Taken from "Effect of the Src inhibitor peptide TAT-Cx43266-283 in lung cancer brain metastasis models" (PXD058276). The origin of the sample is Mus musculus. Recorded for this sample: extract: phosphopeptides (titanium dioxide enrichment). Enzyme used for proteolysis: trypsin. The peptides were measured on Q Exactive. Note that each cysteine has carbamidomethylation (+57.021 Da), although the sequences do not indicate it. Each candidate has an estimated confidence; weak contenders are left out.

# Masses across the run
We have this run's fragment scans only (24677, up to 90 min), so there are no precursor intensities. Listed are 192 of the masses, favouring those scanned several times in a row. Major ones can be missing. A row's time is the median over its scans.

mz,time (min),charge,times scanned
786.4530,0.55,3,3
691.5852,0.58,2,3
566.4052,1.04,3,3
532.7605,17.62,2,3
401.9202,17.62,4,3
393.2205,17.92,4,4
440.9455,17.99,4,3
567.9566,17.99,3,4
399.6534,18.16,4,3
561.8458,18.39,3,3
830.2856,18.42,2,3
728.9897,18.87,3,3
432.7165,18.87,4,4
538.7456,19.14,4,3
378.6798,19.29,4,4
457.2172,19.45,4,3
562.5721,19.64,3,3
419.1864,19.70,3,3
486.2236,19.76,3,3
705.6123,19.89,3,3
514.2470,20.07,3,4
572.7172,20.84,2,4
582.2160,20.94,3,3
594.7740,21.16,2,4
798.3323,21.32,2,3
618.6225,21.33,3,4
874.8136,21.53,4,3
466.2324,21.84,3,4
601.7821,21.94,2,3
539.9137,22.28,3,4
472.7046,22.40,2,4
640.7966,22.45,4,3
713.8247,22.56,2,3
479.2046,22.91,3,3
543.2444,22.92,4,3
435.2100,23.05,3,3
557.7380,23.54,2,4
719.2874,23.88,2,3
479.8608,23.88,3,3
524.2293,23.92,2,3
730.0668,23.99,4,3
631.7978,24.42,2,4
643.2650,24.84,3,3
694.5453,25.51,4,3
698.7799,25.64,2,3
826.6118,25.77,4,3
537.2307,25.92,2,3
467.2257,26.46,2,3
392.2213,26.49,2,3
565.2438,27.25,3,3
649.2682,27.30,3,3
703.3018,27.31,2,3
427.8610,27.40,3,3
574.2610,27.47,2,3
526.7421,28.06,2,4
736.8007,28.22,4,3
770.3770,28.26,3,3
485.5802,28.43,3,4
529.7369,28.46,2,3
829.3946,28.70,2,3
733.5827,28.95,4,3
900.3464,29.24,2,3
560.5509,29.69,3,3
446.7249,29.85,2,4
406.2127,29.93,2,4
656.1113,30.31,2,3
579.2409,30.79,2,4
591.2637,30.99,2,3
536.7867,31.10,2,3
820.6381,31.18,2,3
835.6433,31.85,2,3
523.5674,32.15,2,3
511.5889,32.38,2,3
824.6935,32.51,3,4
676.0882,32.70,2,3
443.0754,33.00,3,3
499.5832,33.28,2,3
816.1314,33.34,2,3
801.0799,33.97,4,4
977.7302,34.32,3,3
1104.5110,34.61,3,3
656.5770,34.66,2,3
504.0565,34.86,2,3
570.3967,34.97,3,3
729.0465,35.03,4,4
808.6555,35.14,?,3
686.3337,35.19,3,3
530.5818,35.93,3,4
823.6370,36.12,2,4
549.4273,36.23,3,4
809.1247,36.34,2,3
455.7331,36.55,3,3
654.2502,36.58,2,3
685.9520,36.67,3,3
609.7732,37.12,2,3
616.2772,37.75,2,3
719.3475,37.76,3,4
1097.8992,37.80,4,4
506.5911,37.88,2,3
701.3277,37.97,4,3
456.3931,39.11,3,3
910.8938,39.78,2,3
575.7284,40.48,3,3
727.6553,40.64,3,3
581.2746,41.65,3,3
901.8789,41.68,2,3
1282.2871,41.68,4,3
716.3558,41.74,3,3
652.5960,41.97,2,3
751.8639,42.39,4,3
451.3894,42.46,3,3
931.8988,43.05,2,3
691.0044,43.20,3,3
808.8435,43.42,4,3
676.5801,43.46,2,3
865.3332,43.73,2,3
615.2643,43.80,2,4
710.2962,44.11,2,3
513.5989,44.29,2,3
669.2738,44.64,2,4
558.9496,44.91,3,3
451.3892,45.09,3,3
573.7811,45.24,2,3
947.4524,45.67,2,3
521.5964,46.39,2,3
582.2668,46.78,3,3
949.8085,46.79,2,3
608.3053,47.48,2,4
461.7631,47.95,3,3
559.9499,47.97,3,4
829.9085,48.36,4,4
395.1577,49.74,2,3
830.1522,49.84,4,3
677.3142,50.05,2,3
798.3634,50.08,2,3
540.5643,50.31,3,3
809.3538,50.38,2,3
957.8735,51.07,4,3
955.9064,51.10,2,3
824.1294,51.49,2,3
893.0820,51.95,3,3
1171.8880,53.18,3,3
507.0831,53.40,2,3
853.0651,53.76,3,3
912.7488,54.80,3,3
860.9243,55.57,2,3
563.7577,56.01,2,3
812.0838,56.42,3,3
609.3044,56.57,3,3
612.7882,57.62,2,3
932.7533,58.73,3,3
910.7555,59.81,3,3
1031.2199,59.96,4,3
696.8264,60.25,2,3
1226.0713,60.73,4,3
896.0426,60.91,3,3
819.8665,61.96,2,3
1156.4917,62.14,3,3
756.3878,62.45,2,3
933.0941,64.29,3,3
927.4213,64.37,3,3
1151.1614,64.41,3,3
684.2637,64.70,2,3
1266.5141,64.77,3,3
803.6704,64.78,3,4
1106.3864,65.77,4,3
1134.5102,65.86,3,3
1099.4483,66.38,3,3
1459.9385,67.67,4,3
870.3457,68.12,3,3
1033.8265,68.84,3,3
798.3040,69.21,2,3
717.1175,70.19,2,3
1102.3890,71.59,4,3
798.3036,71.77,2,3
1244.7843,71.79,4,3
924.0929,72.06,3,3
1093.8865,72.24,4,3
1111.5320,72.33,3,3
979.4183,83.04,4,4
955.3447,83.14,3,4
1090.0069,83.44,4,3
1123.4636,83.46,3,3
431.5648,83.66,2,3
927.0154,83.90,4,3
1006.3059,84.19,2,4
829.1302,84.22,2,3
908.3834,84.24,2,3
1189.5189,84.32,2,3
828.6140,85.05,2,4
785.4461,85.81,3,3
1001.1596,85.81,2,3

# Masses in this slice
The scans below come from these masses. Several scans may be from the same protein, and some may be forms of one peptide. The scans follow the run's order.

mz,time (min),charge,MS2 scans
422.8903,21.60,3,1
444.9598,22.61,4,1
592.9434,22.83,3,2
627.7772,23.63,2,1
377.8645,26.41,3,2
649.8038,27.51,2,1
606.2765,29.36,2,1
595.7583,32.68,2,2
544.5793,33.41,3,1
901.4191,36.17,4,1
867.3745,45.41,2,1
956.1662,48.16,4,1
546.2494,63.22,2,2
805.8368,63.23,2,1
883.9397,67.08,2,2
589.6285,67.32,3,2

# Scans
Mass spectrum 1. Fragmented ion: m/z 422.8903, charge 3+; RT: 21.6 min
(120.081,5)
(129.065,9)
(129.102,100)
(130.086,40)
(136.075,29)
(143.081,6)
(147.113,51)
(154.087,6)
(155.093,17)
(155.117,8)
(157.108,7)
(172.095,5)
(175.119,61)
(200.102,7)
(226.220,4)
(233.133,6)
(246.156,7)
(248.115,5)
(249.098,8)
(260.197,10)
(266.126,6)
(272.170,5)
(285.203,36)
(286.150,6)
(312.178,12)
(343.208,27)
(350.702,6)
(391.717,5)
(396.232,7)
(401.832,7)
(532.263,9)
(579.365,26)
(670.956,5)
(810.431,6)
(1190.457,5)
Assignments: -
First choice: none found

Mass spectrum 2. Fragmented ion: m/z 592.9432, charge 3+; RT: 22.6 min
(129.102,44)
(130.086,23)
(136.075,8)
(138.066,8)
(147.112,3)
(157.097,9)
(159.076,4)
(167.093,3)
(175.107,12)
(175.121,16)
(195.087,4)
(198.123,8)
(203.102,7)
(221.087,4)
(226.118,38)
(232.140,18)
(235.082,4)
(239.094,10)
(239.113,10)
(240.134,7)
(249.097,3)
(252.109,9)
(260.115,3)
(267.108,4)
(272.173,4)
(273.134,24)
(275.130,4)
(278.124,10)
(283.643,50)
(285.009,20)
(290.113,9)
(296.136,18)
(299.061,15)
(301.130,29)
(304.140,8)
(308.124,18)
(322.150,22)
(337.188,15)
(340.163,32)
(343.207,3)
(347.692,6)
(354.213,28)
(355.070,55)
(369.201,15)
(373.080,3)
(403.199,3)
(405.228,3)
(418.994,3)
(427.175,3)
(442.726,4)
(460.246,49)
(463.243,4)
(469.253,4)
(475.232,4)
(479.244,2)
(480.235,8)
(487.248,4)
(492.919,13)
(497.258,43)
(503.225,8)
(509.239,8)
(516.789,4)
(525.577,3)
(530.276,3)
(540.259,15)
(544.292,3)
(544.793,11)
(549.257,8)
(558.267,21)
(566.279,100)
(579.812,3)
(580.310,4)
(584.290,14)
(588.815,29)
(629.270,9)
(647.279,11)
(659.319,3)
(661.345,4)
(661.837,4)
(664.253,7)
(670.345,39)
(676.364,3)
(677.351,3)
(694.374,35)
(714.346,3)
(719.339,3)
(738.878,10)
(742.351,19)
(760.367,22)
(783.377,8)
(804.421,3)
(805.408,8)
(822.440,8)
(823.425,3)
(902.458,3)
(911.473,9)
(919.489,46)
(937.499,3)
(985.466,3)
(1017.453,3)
Assignments: y1 = 175.121; y2 = 232.140; y3 = 369.201; y4 = 497.258; y5 = 664.253; y8 = 1017.453; y8^2 = 509.239; y12^2 = 719.339; y13^3 = 525.577; b2 = 203.102; b3 = 340.163; b4 = 503.225; b6 = 647.279; b7 = 760.367; b9 = 985.466; y4-18 = 479.244; y4-17 = 480.235; y5-98 = 566.279; y5-98^2 = 283.643; y6-98 = 694.374; y6-98^2 = 347.692; y7-98 = 822.440; y8-98 = 919.489; y8-98^2 = 460.246; y9-98^2 = 516.789; y11-98^2 = 588.815; y12-98^2 = 670.345; y13-98^2 = 738.878; b3-18 = 322.150; b6-18 = 629.270; b7-18 = 742.351; a2 = 175.107; a4 = 475.232; HG-28 internal = 167.093; HG internal = 195.087; PQ-28 internal = 198.123; PQ internal = 226.118; TH internal = 239.113; HY-28 internal = 273.134; YGS-18 internal = 290.113; HY internal = 301.130; YGS internal = 308.124; PQK internal = 354.213; imm Y = 136.075
First choice: TTHYGSLPQKS[Phospho]QHGR [99%]

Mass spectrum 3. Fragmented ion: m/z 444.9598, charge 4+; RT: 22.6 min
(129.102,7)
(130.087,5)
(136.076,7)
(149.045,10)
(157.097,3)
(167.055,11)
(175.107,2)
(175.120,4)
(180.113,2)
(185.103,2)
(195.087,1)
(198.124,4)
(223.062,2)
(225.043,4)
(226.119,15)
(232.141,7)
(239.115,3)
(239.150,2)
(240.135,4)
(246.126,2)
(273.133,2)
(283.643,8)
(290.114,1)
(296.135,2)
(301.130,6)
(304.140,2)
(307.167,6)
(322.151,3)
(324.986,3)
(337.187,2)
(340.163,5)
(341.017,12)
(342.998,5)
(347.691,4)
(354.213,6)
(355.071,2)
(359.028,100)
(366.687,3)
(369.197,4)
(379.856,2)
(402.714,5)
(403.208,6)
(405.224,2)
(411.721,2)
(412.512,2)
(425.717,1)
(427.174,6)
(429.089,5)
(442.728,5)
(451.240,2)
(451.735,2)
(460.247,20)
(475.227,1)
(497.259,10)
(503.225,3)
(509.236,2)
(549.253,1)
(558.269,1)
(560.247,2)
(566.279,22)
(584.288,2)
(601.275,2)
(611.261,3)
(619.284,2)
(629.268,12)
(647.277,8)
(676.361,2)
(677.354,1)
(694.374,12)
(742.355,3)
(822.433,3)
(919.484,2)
Same neutral mass as scan 2, in a different charge state and at about the same time. The peaks in common include that scan's b3, b4, b6, y1, y2, y3, y4 and y8^2.
Assignments: y1 = 175.120; y2 = 232.141; y3 = 369.197; y3^2 = 185.103; y4 = 497.259; y8^2 = 509.236; b3 = 340.163; b4 = 503.225; b5 = 560.247; b6 = 647.277; y5-98 = 566.279; y5-98^2 = 283.643; y6-98 = 694.374; y6-98^2 = 347.691; y7-98 = 822.433; y7-98^2 = 411.721; y8-98 = 919.484; y8-98^2 = 460.247; b3-18 = 322.151; b6-18 = 629.268; b7-18 = 742.355; a2 = 175.107; a6 = 619.284; PQK internal = 354.213; imm Y = 136.076
First choice: TTHYGSLPQKS[Phospho]QHGR [99%]

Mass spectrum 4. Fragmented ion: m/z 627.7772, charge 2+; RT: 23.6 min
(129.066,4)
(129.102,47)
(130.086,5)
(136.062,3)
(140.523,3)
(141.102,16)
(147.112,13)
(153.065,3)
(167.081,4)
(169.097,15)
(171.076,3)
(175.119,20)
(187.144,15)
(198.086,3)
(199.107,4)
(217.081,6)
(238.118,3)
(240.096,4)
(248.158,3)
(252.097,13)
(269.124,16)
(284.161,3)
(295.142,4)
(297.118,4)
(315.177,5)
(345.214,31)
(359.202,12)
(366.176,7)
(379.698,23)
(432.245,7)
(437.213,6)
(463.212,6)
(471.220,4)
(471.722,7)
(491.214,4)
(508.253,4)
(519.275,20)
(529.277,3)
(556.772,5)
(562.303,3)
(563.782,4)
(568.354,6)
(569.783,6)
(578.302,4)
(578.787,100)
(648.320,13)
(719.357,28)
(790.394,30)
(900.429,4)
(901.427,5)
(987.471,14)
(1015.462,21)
Assignments: y1 = 147.112; y2 = 248.158; y3 = 345.214; y4 = 432.245; y5 = 519.275; y6 = 648.320; y7 = 719.357; y8 = 790.394; b2 = 169.097; y1-18 = 129.102; y1-17 = 130.086; y9-18 = 900.429; y9-17 = 901.427; y10-98 = 987.471; b3-98 = 238.118; b4-98 = 366.176; b5-98 = 437.213; b6-98 = 508.253; a2 = 141.102
First choice: APS[Phospho]QAAESSPTK selected as M+1 [99%]

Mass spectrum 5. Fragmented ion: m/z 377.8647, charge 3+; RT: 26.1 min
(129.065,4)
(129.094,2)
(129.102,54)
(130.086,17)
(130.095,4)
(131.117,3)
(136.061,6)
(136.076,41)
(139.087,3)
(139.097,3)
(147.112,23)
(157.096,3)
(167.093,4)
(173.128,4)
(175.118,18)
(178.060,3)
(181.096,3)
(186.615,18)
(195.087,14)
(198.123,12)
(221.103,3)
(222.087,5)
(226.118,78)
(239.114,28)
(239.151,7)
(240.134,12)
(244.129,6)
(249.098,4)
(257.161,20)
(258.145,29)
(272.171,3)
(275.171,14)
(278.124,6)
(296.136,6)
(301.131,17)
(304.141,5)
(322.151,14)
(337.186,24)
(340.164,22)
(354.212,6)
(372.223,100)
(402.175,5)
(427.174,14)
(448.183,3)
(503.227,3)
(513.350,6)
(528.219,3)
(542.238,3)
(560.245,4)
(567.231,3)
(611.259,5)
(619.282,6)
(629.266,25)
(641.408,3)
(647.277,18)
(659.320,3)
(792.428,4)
Against scan 2, the neutral mass is about 645.24 Da lighter. Recurring here: scan 2's b3, b4 and b6. Moved by the same mass, divided by the ion's charge: scan 2's y8 to 372.223 (y3 here), y8^2 to 186.615 (y3^2 here).
Assignments: y1 = 147.112; y2 = 275.171; y3 = 372.223; y3^2 = 186.615; y7 = 792.428; b3 = 340.164; b4 = 503.227; b5 = 560.245; b6 = 647.277; y1-18 = 129.102; y1-17 = 130.086; y2-18 = 257.161; y2-17 = 258.145; y3-18 = 354.212; b3-18 = 322.151; b5-18 = 542.238; b6-18 = 629.266; a6 = 619.282; PQ-28 internal = 198.123; TH-18 internal = 221.103; PQ internal = 226.118; TH internal = 239.114; HY internal = 301.131; THY internal = 402.175; imm Y = 136.076
First choice: TTHYGSLPQK [95%]

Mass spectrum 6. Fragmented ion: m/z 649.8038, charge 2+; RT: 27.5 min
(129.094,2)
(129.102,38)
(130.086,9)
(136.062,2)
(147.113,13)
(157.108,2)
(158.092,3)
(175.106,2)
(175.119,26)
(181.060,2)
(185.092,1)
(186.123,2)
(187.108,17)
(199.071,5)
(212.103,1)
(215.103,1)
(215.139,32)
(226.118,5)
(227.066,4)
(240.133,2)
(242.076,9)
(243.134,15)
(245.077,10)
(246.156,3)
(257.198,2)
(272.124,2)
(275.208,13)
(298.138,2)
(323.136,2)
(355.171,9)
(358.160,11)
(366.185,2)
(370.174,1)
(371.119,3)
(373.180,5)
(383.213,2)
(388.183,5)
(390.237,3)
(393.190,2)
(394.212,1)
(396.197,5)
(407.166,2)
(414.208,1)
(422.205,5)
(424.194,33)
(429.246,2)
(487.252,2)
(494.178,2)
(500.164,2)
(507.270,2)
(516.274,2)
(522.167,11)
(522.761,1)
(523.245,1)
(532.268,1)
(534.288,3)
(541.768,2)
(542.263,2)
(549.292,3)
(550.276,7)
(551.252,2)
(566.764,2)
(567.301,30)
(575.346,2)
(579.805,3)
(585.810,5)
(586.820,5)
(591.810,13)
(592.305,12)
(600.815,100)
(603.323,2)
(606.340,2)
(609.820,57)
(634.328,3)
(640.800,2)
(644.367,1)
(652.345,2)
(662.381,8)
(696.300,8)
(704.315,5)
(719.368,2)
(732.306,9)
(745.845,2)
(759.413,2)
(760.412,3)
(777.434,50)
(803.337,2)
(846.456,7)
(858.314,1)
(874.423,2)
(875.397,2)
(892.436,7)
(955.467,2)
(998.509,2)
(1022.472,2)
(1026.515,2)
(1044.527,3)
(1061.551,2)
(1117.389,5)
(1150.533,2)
Assignments: y1 = 175.119; y2 = 246.156; y3 = 383.213; y5 = 567.301; y7 = 777.434; b2 = 199.071; b3 = 355.171; b4 = 522.167; b6 = 732.306; y1-18 = 157.108; y1-17 = 158.092; y3-17 = 366.185; y5-18 = 549.292; y5-17 = 550.276; y6-18 = 662.381; y7-18 = 759.413; y7-17 = 760.412; y8-98 = 846.456; y9-18^2 = 541.768; y9-17^2 = 542.263; b2-18 = 181.060; b4-98 = 424.194; b6-98 = 634.328; b9-98 = 955.467; b10-98 = 1026.515; a4 = 494.178; a6 = 704.315; precursor-98^2 = 600.815; precursor-18^2 = 640.800; PS internal = 185.092; PSHA internal = 393.190; PLPSHA internal = 603.323
First choice: [Gln->pyro-Glu]-QSRS[Phospho]PLPSHAR [99%]

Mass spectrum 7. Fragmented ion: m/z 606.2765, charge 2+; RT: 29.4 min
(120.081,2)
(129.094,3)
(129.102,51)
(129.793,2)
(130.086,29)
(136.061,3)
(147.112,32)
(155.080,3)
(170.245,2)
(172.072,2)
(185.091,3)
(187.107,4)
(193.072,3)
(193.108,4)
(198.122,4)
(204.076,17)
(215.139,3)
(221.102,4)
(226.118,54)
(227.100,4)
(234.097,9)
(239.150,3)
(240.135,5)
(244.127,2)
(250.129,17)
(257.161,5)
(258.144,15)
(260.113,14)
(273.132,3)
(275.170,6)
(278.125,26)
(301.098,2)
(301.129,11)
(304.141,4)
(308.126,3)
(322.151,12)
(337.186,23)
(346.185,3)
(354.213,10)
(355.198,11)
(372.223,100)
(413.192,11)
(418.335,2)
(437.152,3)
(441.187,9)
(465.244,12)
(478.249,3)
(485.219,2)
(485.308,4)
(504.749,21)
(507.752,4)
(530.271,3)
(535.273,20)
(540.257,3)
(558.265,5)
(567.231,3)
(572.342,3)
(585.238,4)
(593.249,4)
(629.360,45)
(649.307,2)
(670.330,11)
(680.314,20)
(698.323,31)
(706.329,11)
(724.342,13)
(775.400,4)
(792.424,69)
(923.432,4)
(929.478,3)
Relative to scan 5, the neutral mass is about 79.97 Da heavier. The peaks in common include scan 5's y1, y2, y3 and y7.
Assignments: y1 = 147.112; y2 = 275.170; y3 = 372.223; y4 = 485.308; y5 = 572.342; y6 = 629.360; y7 = 792.424; y8 = 929.478; y8^2 = 465.244; y1-18 = 129.102; y1-17 = 130.086; y2-18 = 257.161; y2-17 = 258.144; y3-18 = 354.213; y3-17 = 355.198; y7-17 = 775.400; b2-98 = 185.091; b3-98 = 322.151; PQ-28 internal = 198.122; PQ internal = 226.118; HY-28 internal = 273.132; HY internal = 301.129; YGS internal = 308.126
First choice: T[Phospho]THYGSLPQK [65%] / TT[Phospho]HYGSLPQK [35%]

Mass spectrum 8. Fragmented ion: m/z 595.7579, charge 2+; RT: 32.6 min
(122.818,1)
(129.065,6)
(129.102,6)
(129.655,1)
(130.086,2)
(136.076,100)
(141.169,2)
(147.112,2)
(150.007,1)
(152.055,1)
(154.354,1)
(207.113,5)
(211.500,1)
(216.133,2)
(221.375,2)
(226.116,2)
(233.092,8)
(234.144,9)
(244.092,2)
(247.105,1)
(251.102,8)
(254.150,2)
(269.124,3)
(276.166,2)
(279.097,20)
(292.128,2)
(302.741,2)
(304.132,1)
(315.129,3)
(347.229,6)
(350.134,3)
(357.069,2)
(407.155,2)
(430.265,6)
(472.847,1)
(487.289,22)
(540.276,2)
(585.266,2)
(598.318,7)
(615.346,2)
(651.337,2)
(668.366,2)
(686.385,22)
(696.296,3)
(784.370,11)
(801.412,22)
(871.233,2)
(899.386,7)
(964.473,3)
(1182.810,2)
Assignments: y1 = 147.112; y2 = 234.144; y3 = 347.229; y5 = 585.266; y8 = 899.386; b2 = 129.065; b3 = 292.128; b4 = 407.155; y1-18 = 129.102; y1-17 = 130.086; y2-18 = 216.133; y4-98 = 430.265; y5-98 = 487.289; y6-98 = 615.346; y6-17 = 696.296; y7-98 = 686.385; y8-98 = 801.412; y9-98 = 964.473; YD-28 internal = 251.102; YD internal = 279.097; DAQ internal = 315.129; AYD internal = 350.134; imm Y = 136.076
First choice: GAYDAQGT[Phospho]LSK [99%]

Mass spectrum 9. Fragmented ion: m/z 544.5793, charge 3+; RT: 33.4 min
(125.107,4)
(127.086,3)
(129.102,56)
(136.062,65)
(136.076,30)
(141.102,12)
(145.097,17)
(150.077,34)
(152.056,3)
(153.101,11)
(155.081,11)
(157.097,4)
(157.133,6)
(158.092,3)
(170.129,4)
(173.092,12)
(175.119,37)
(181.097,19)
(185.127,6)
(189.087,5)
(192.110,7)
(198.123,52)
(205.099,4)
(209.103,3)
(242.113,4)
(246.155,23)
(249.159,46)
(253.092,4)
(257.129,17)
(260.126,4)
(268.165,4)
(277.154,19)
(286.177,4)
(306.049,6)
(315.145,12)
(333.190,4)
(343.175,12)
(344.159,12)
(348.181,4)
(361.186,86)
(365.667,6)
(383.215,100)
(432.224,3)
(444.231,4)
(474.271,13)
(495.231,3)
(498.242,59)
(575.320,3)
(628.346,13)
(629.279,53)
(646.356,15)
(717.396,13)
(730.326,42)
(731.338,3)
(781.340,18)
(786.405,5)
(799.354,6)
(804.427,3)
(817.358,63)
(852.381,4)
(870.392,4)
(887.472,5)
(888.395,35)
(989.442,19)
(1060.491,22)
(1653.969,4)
Assignments: y1 = 175.119; y2 = 246.155; y3 = 383.215; y3^2 = 192.110; y4 = 498.242; y5 = 629.279; y5^2 = 315.145; y6 = 730.326; y6^2 = 365.667; y7 = 817.358; y8 = 888.395; y9 = 989.442; y9^2 = 495.231; y10 = 1060.491; y1-17 = 158.092; y7-18 = 799.354; y8-18 = 870.392; b2-98 = 198.123; b3-98 = 361.186; b3-98^2 = 181.097; b4-98 = 474.271; b6-98 = 646.356; b7-98 = 717.396; b8-98 = 804.427; AT-28 internal = 145.097; AT-18 internal = 155.081; LA-28 internal = 157.133; AT internal = 173.092; LA internal = 185.127; ST internal = 189.087; HA internal = 209.103; YL-28 internal = 249.159; DH internal = 253.092; LAT-18 internal = 268.165; YL internal = 277.154; LAT internal = 286.177; imm Y = 136.076
First choice: S[Phospho]KYLATASTMDHAR [99%]

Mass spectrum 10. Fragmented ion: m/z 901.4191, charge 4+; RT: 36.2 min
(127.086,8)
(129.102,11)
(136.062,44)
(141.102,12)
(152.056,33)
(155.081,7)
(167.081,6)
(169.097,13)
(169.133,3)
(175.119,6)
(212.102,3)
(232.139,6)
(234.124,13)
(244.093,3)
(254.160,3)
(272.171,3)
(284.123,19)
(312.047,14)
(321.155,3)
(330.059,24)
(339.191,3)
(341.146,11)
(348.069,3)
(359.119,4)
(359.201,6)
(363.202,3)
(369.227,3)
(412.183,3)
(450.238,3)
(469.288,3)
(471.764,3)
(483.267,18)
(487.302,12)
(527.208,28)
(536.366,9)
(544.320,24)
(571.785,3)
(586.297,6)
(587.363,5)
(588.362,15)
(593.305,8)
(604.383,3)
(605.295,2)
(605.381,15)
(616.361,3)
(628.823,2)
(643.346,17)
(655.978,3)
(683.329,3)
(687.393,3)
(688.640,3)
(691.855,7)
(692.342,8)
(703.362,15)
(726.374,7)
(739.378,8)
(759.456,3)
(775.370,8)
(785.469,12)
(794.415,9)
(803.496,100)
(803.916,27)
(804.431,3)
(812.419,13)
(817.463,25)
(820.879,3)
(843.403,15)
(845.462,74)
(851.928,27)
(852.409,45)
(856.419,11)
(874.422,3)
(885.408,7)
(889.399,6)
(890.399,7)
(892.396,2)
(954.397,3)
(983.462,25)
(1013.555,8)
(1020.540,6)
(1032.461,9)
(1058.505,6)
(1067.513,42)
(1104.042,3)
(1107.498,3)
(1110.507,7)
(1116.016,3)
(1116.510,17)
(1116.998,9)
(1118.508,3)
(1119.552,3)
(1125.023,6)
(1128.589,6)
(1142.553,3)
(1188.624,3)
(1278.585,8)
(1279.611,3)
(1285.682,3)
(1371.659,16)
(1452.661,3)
Assignments: y1 = 175.119; y2 = 232.139; y5 = 544.320; y9 = 954.397; y19^2 = 1032.461; y19^3 = 688.640; y21^2 = 1116.510; b5 = 483.267; b7^2 = 339.191; b9 = 845.462; b10^2 = 471.764; b11 = 1013.555; b12 = 1128.589; b13^2 = 593.305; b14^2 = 628.823; b15 = 1371.659; y9-98 = 856.419; y16-98^2 = 820.879; y17-98^2 = 885.408; y19-98^2 = 983.462; y21-98^2 = 1067.513; y21-18^2 = 1107.498; y22-98^2 = 1125.023; b3-18 = 212.102; ADG internal = 244.093; PAD internal = 284.123; PADG internal = 341.146; DGAD internal = 359.119; PPPA internal = 363.202; PADGA internal = 412.183; PADGAD internal = 527.208; PRPPPA internal = 616.361
First choice: ASAPRPPPAPADGADPAPVEESEARPDGEGS[Phospho]PSKGR [90%]

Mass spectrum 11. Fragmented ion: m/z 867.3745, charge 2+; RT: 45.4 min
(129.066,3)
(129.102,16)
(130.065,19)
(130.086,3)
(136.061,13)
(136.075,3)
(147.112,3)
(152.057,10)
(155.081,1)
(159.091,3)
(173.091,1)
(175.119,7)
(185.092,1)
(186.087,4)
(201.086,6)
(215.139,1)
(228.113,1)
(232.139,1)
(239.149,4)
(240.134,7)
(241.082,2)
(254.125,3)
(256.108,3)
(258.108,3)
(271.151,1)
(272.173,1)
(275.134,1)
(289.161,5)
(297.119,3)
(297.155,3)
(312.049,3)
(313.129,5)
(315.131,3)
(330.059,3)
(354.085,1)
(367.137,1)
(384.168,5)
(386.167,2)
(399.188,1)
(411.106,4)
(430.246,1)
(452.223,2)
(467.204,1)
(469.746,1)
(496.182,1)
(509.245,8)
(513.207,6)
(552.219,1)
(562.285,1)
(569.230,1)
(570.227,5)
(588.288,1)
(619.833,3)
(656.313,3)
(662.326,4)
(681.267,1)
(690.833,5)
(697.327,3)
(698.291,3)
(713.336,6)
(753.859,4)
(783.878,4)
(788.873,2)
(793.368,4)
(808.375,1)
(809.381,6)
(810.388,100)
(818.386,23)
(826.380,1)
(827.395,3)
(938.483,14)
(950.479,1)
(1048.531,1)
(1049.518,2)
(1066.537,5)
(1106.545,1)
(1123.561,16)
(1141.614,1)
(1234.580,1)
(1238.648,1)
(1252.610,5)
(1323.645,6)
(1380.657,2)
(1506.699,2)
Assignments: y1 = 175.119; y2 = 232.139; y3 = 289.161; y4 = 452.223; y5 = 509.245; y6 = 656.313; y7 = 713.336; y8 = 810.388; y9 = 938.483; y9^2 = 469.746; y10 = 1066.537; y11 = 1123.561; y11^2 = 562.285; y12 = 1252.610; y13 = 1323.645; y13^2 = 662.326; y14 = 1380.657; y14^2 = 690.833; y15^2 = 783.878; b2 = 354.085; b3 = 411.106; y3-18 = 271.151; y8-17 = 793.368; y10-17 = 1049.518; y11-17 = 1106.545; y12-18 = 1234.580; b2-98 = 256.108; b3-98 = 313.129; b4-98 = 384.168; b5-98 = 513.207; b6-98 = 570.227; b7-98 = 698.291; b8-98 = 826.380; precursor-98^2 = 818.386; GA internal = 129.066; PG internal = 155.081; AE-28 internal = 173.091; GQ internal = 186.087; AE internal = 201.086; GAE internal = 258.108; EGQ-18 internal = 297.119; EGQ internal = 315.131; AEGQ internal = 386.167; KPGF internal = 430.246; imm Y = 136.075; imm W = 159.091
First choice: S[Phospho]WGAEGQKPGFGYGGR [99%]

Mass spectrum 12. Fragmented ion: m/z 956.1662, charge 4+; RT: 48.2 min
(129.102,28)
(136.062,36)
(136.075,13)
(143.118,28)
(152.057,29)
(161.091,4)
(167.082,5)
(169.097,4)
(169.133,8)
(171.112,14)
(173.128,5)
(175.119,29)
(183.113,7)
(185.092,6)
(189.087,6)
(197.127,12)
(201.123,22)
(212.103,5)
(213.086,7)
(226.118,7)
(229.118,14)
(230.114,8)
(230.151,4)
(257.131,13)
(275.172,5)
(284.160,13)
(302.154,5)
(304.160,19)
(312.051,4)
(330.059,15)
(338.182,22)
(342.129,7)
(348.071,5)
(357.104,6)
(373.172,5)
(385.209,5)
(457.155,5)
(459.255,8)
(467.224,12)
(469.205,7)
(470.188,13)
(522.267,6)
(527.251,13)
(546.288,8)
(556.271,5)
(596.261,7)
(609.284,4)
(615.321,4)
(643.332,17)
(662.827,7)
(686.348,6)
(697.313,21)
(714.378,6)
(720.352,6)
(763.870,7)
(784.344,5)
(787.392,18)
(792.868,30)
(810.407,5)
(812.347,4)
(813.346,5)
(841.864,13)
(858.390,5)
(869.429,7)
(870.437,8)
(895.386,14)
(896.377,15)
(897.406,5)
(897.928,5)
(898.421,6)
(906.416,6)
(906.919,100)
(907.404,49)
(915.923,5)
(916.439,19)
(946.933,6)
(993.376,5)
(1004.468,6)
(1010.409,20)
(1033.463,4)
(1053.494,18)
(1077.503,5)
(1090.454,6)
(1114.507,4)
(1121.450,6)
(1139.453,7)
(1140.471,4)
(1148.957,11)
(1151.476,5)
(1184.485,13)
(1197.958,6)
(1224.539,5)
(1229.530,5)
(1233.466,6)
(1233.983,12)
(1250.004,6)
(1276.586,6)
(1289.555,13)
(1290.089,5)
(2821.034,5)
Assignments: -
First choice: no peptide assigned

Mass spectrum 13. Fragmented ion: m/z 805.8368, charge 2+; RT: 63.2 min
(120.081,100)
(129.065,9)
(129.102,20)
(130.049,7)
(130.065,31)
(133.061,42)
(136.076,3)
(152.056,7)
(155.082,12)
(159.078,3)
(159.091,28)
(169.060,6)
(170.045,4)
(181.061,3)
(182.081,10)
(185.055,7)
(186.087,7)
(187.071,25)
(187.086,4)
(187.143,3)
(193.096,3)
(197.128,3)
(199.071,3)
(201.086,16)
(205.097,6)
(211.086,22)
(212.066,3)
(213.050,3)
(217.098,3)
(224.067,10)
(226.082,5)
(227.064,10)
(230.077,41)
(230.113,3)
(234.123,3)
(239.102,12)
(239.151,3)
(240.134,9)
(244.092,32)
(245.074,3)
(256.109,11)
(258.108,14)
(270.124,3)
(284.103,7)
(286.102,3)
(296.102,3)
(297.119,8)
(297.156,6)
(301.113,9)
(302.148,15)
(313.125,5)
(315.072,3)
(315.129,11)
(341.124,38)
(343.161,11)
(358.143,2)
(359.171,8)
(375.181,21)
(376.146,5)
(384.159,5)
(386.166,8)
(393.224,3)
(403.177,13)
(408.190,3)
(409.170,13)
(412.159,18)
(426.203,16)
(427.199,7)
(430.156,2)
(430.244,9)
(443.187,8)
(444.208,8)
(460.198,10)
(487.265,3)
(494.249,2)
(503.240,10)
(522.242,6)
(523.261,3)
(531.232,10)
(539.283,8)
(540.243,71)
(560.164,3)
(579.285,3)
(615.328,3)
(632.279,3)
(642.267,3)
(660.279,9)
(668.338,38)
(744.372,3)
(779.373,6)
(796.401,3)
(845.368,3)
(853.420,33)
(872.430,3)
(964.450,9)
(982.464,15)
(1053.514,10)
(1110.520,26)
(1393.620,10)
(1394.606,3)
Assignments: y1 = 182.081; y2 = 239.102; y3 = 386.166; y4 = 443.187; y5 = 540.243; y6 = 668.338; y7 = 796.401; y8 = 853.420; y9 = 982.464; y10 = 1053.514; y11 = 1110.520; b2 = 315.072; y7-17 = 779.373; y9-18 = 964.450; b2-98 = 217.098; b3-98 = 403.177; b4-98 = 460.198; b5-98 = 531.232; b6-98 = 660.279; b8-98 = 845.368; GAE internal = 258.108; EGQ-18 internal = 297.119; PGF internal = 302.148; EGQ internal = 315.129; PGFG internal = 359.171; KPGF internal = 430.244; imm F = 120.081; imm Y = 136.076; imm W = 159.091
First choice: FS[Phospho]WGAEGQKPGFGY [99%]

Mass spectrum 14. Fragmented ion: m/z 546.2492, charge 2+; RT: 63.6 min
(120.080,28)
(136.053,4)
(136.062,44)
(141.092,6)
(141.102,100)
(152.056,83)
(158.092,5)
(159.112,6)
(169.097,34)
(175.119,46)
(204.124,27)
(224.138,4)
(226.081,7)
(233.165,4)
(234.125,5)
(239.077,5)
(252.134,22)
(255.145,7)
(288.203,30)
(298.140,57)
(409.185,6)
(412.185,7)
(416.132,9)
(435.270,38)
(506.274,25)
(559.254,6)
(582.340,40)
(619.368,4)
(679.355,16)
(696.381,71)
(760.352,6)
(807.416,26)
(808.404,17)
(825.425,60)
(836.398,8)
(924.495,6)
Assignments: y1 = 175.119; y2 = 288.203; y3 = 435.270; y4 = 582.340; y5 = 696.381; y6 = 825.425; y7 = 924.495; y1-17 = 158.092; y5-17 = 679.355; y6-18 = 807.416; y6-17 = 808.404; b2-98 = 169.097; b3-98 = 298.140; b4-98 = 412.185; b5-98 = 559.254; a2 = 239.077; NFF internal = 409.185; imm F = 120.080
First choice: S[Phospho]VENFFLR [99%]

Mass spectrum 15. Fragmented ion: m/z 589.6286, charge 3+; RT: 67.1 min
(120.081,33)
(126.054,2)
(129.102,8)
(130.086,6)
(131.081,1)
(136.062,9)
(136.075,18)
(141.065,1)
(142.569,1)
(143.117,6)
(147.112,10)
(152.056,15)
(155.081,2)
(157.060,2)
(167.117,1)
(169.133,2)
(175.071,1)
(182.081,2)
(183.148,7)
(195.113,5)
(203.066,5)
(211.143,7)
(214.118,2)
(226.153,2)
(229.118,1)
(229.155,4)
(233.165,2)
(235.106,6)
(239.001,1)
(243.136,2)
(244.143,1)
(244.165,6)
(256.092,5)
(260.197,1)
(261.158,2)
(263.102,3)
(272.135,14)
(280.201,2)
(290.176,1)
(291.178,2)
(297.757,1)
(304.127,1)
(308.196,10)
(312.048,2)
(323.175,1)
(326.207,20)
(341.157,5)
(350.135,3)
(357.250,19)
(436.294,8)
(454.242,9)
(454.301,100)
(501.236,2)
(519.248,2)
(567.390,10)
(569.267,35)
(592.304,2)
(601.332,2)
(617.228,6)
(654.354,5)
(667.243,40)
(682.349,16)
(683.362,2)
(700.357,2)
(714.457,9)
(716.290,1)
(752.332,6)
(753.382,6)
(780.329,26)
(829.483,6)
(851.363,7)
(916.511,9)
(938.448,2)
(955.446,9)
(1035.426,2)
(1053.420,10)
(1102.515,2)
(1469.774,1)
Assignments: y1 = 147.112; y2 = 260.197; y3 = 357.250; y4 = 454.301; y5 = 567.390; y6 = 714.457; y7 = 829.483; y8 = 916.511; b2 = 272.135; b5 = 667.243; b6 = 780.329; b7 = 851.363; b9 = 1053.420; y1-18 = 129.102; y1-17 = 130.086; y4-18 = 436.294; b3-98 = 341.157; b4-98 = 454.242; b5-98 = 569.267; b6-98 = 682.349; b7-98 = 753.382; b9-98 = 955.446; b9-18 = 1035.426; b10-98 = 1102.515; a2 = 244.143; a6 = 752.332; PP-28 internal = 167.117; SD-28 internal = 175.071; LP-28 internal = 183.148; PP internal = 195.113; SD internal = 203.066; LP internal = 211.143; LD internal = 229.118; FL-28 internal = 233.165; DF-28 internal = 235.106; FL internal = 261.158; DF internal = 263.102; LPP internal = 308.196; SDF internal = 350.135; imm F = 120.081
First choice: RDS[Phospho]LDLASDFLPPIK [99%]

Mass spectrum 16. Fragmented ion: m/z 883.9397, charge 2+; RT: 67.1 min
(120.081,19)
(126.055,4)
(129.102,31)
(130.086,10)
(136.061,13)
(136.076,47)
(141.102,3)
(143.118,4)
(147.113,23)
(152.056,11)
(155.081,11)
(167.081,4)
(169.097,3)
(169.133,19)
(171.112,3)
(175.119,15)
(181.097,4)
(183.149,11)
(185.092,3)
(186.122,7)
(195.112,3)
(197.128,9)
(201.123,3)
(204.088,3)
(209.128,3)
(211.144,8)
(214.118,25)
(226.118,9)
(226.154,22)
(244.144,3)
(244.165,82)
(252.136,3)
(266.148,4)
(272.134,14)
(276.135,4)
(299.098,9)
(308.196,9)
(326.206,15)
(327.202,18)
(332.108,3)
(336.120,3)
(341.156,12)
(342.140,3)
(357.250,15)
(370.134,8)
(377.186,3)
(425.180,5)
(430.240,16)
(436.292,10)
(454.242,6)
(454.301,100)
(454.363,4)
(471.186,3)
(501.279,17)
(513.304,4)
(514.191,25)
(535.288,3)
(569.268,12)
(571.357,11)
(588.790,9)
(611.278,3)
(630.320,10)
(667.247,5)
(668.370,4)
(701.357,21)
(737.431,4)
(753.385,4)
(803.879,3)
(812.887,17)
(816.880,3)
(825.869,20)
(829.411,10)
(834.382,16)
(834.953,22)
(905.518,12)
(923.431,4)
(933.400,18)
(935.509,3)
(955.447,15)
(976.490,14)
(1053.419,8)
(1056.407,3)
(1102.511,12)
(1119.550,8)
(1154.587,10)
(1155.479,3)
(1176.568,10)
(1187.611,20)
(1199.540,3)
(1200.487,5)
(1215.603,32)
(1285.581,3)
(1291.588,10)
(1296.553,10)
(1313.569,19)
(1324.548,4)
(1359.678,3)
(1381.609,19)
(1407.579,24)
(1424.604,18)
Same neutral mass as scan 15, in a different charge state and at about the same time. Shared peaks include that scan's b2, b5, b9, y1, y3 and y4.
Assignments: y1 = 147.113; y3 = 357.250; y4 = 454.301; b2 = 272.134; b5 = 667.247; b9 = 1053.419; b10 = 1200.487; b11 = 1313.569; y1-18 = 129.102; y1-17 = 130.086; y4-18 = 436.292; b3-98 = 341.156; b4-98 = 454.242; b5-98 = 569.268; b7-98 = 753.385; b9-98 = 955.447; b10-98 = 1102.511; b11-98 = 1215.603; b11-17 = 1296.553; a2 = 244.144; a11 = 1285.581; precursor-98^2 = 834.953; LPP internal = 308.196; imm F = 120.081
First choice: RDS[Phospho]LDLASDFLPPIK [98%]

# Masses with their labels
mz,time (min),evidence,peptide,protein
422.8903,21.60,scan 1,not assigned,-
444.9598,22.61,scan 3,TTHYGSLPQKS[Phospho]QHGR,Mbp (or a close relative)
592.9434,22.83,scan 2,TTHYGSLPQKS[Phospho]QHGR,Mbp (or a close relative)
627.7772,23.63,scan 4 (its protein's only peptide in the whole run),APS[Phospho]QAAESSPTK selected as M+1,Reps2 (rests on one peptide)
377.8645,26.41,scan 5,TTHYGSLPQK,Mbp (or a close relative)
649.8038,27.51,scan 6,[Gln->pyro-Glu]-QSRS[Phospho]PLPSHAR,Mbp
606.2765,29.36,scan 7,T[Phospho]THYGSLPQK (site uncertain),Mbp (or a close relative)
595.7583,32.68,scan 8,GAYDAQGT[Phospho]LSK,Mbp (or a close relative)
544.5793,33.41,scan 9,S[Phospho]KYLATASTMDHAR,Mbp (or a close relative)
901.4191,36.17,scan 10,ASAPRPPPAPADGADPAPVEESEARPDGEGS[Phospho]PSKGR,Bcr
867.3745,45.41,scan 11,S[Phospho]WGAEGQKPGFGYGGR,Mbp (or a close relative)
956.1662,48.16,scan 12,not assigned,-
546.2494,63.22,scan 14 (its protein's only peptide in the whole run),S[Phospho]VENFFLR,Stac2 (rests on one peptide)
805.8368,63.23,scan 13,FS[Phospho]WGAEGQKPGFGY,Mbp (or a close relative)
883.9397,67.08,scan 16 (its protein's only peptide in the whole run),RDS[Phospho]LDLASDFLPPIK,Aqp4 (rests on one peptide)
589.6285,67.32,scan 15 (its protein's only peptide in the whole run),RDS[Phospho]LDLASDFLPPIK,Aqp4 (rests on one peptide)

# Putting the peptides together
- Scans 2, 3, 5, 6, 7, 8, 9, 11 and 13: 7 peptides of Isoform 4 of Myelin basic protein (Mbp, P04370-4). These scans cover residues 11-24, 63-73, 89-103, 138-154 and 167-177 of its 195 residues. 6 of the peptides could also come from a close relative.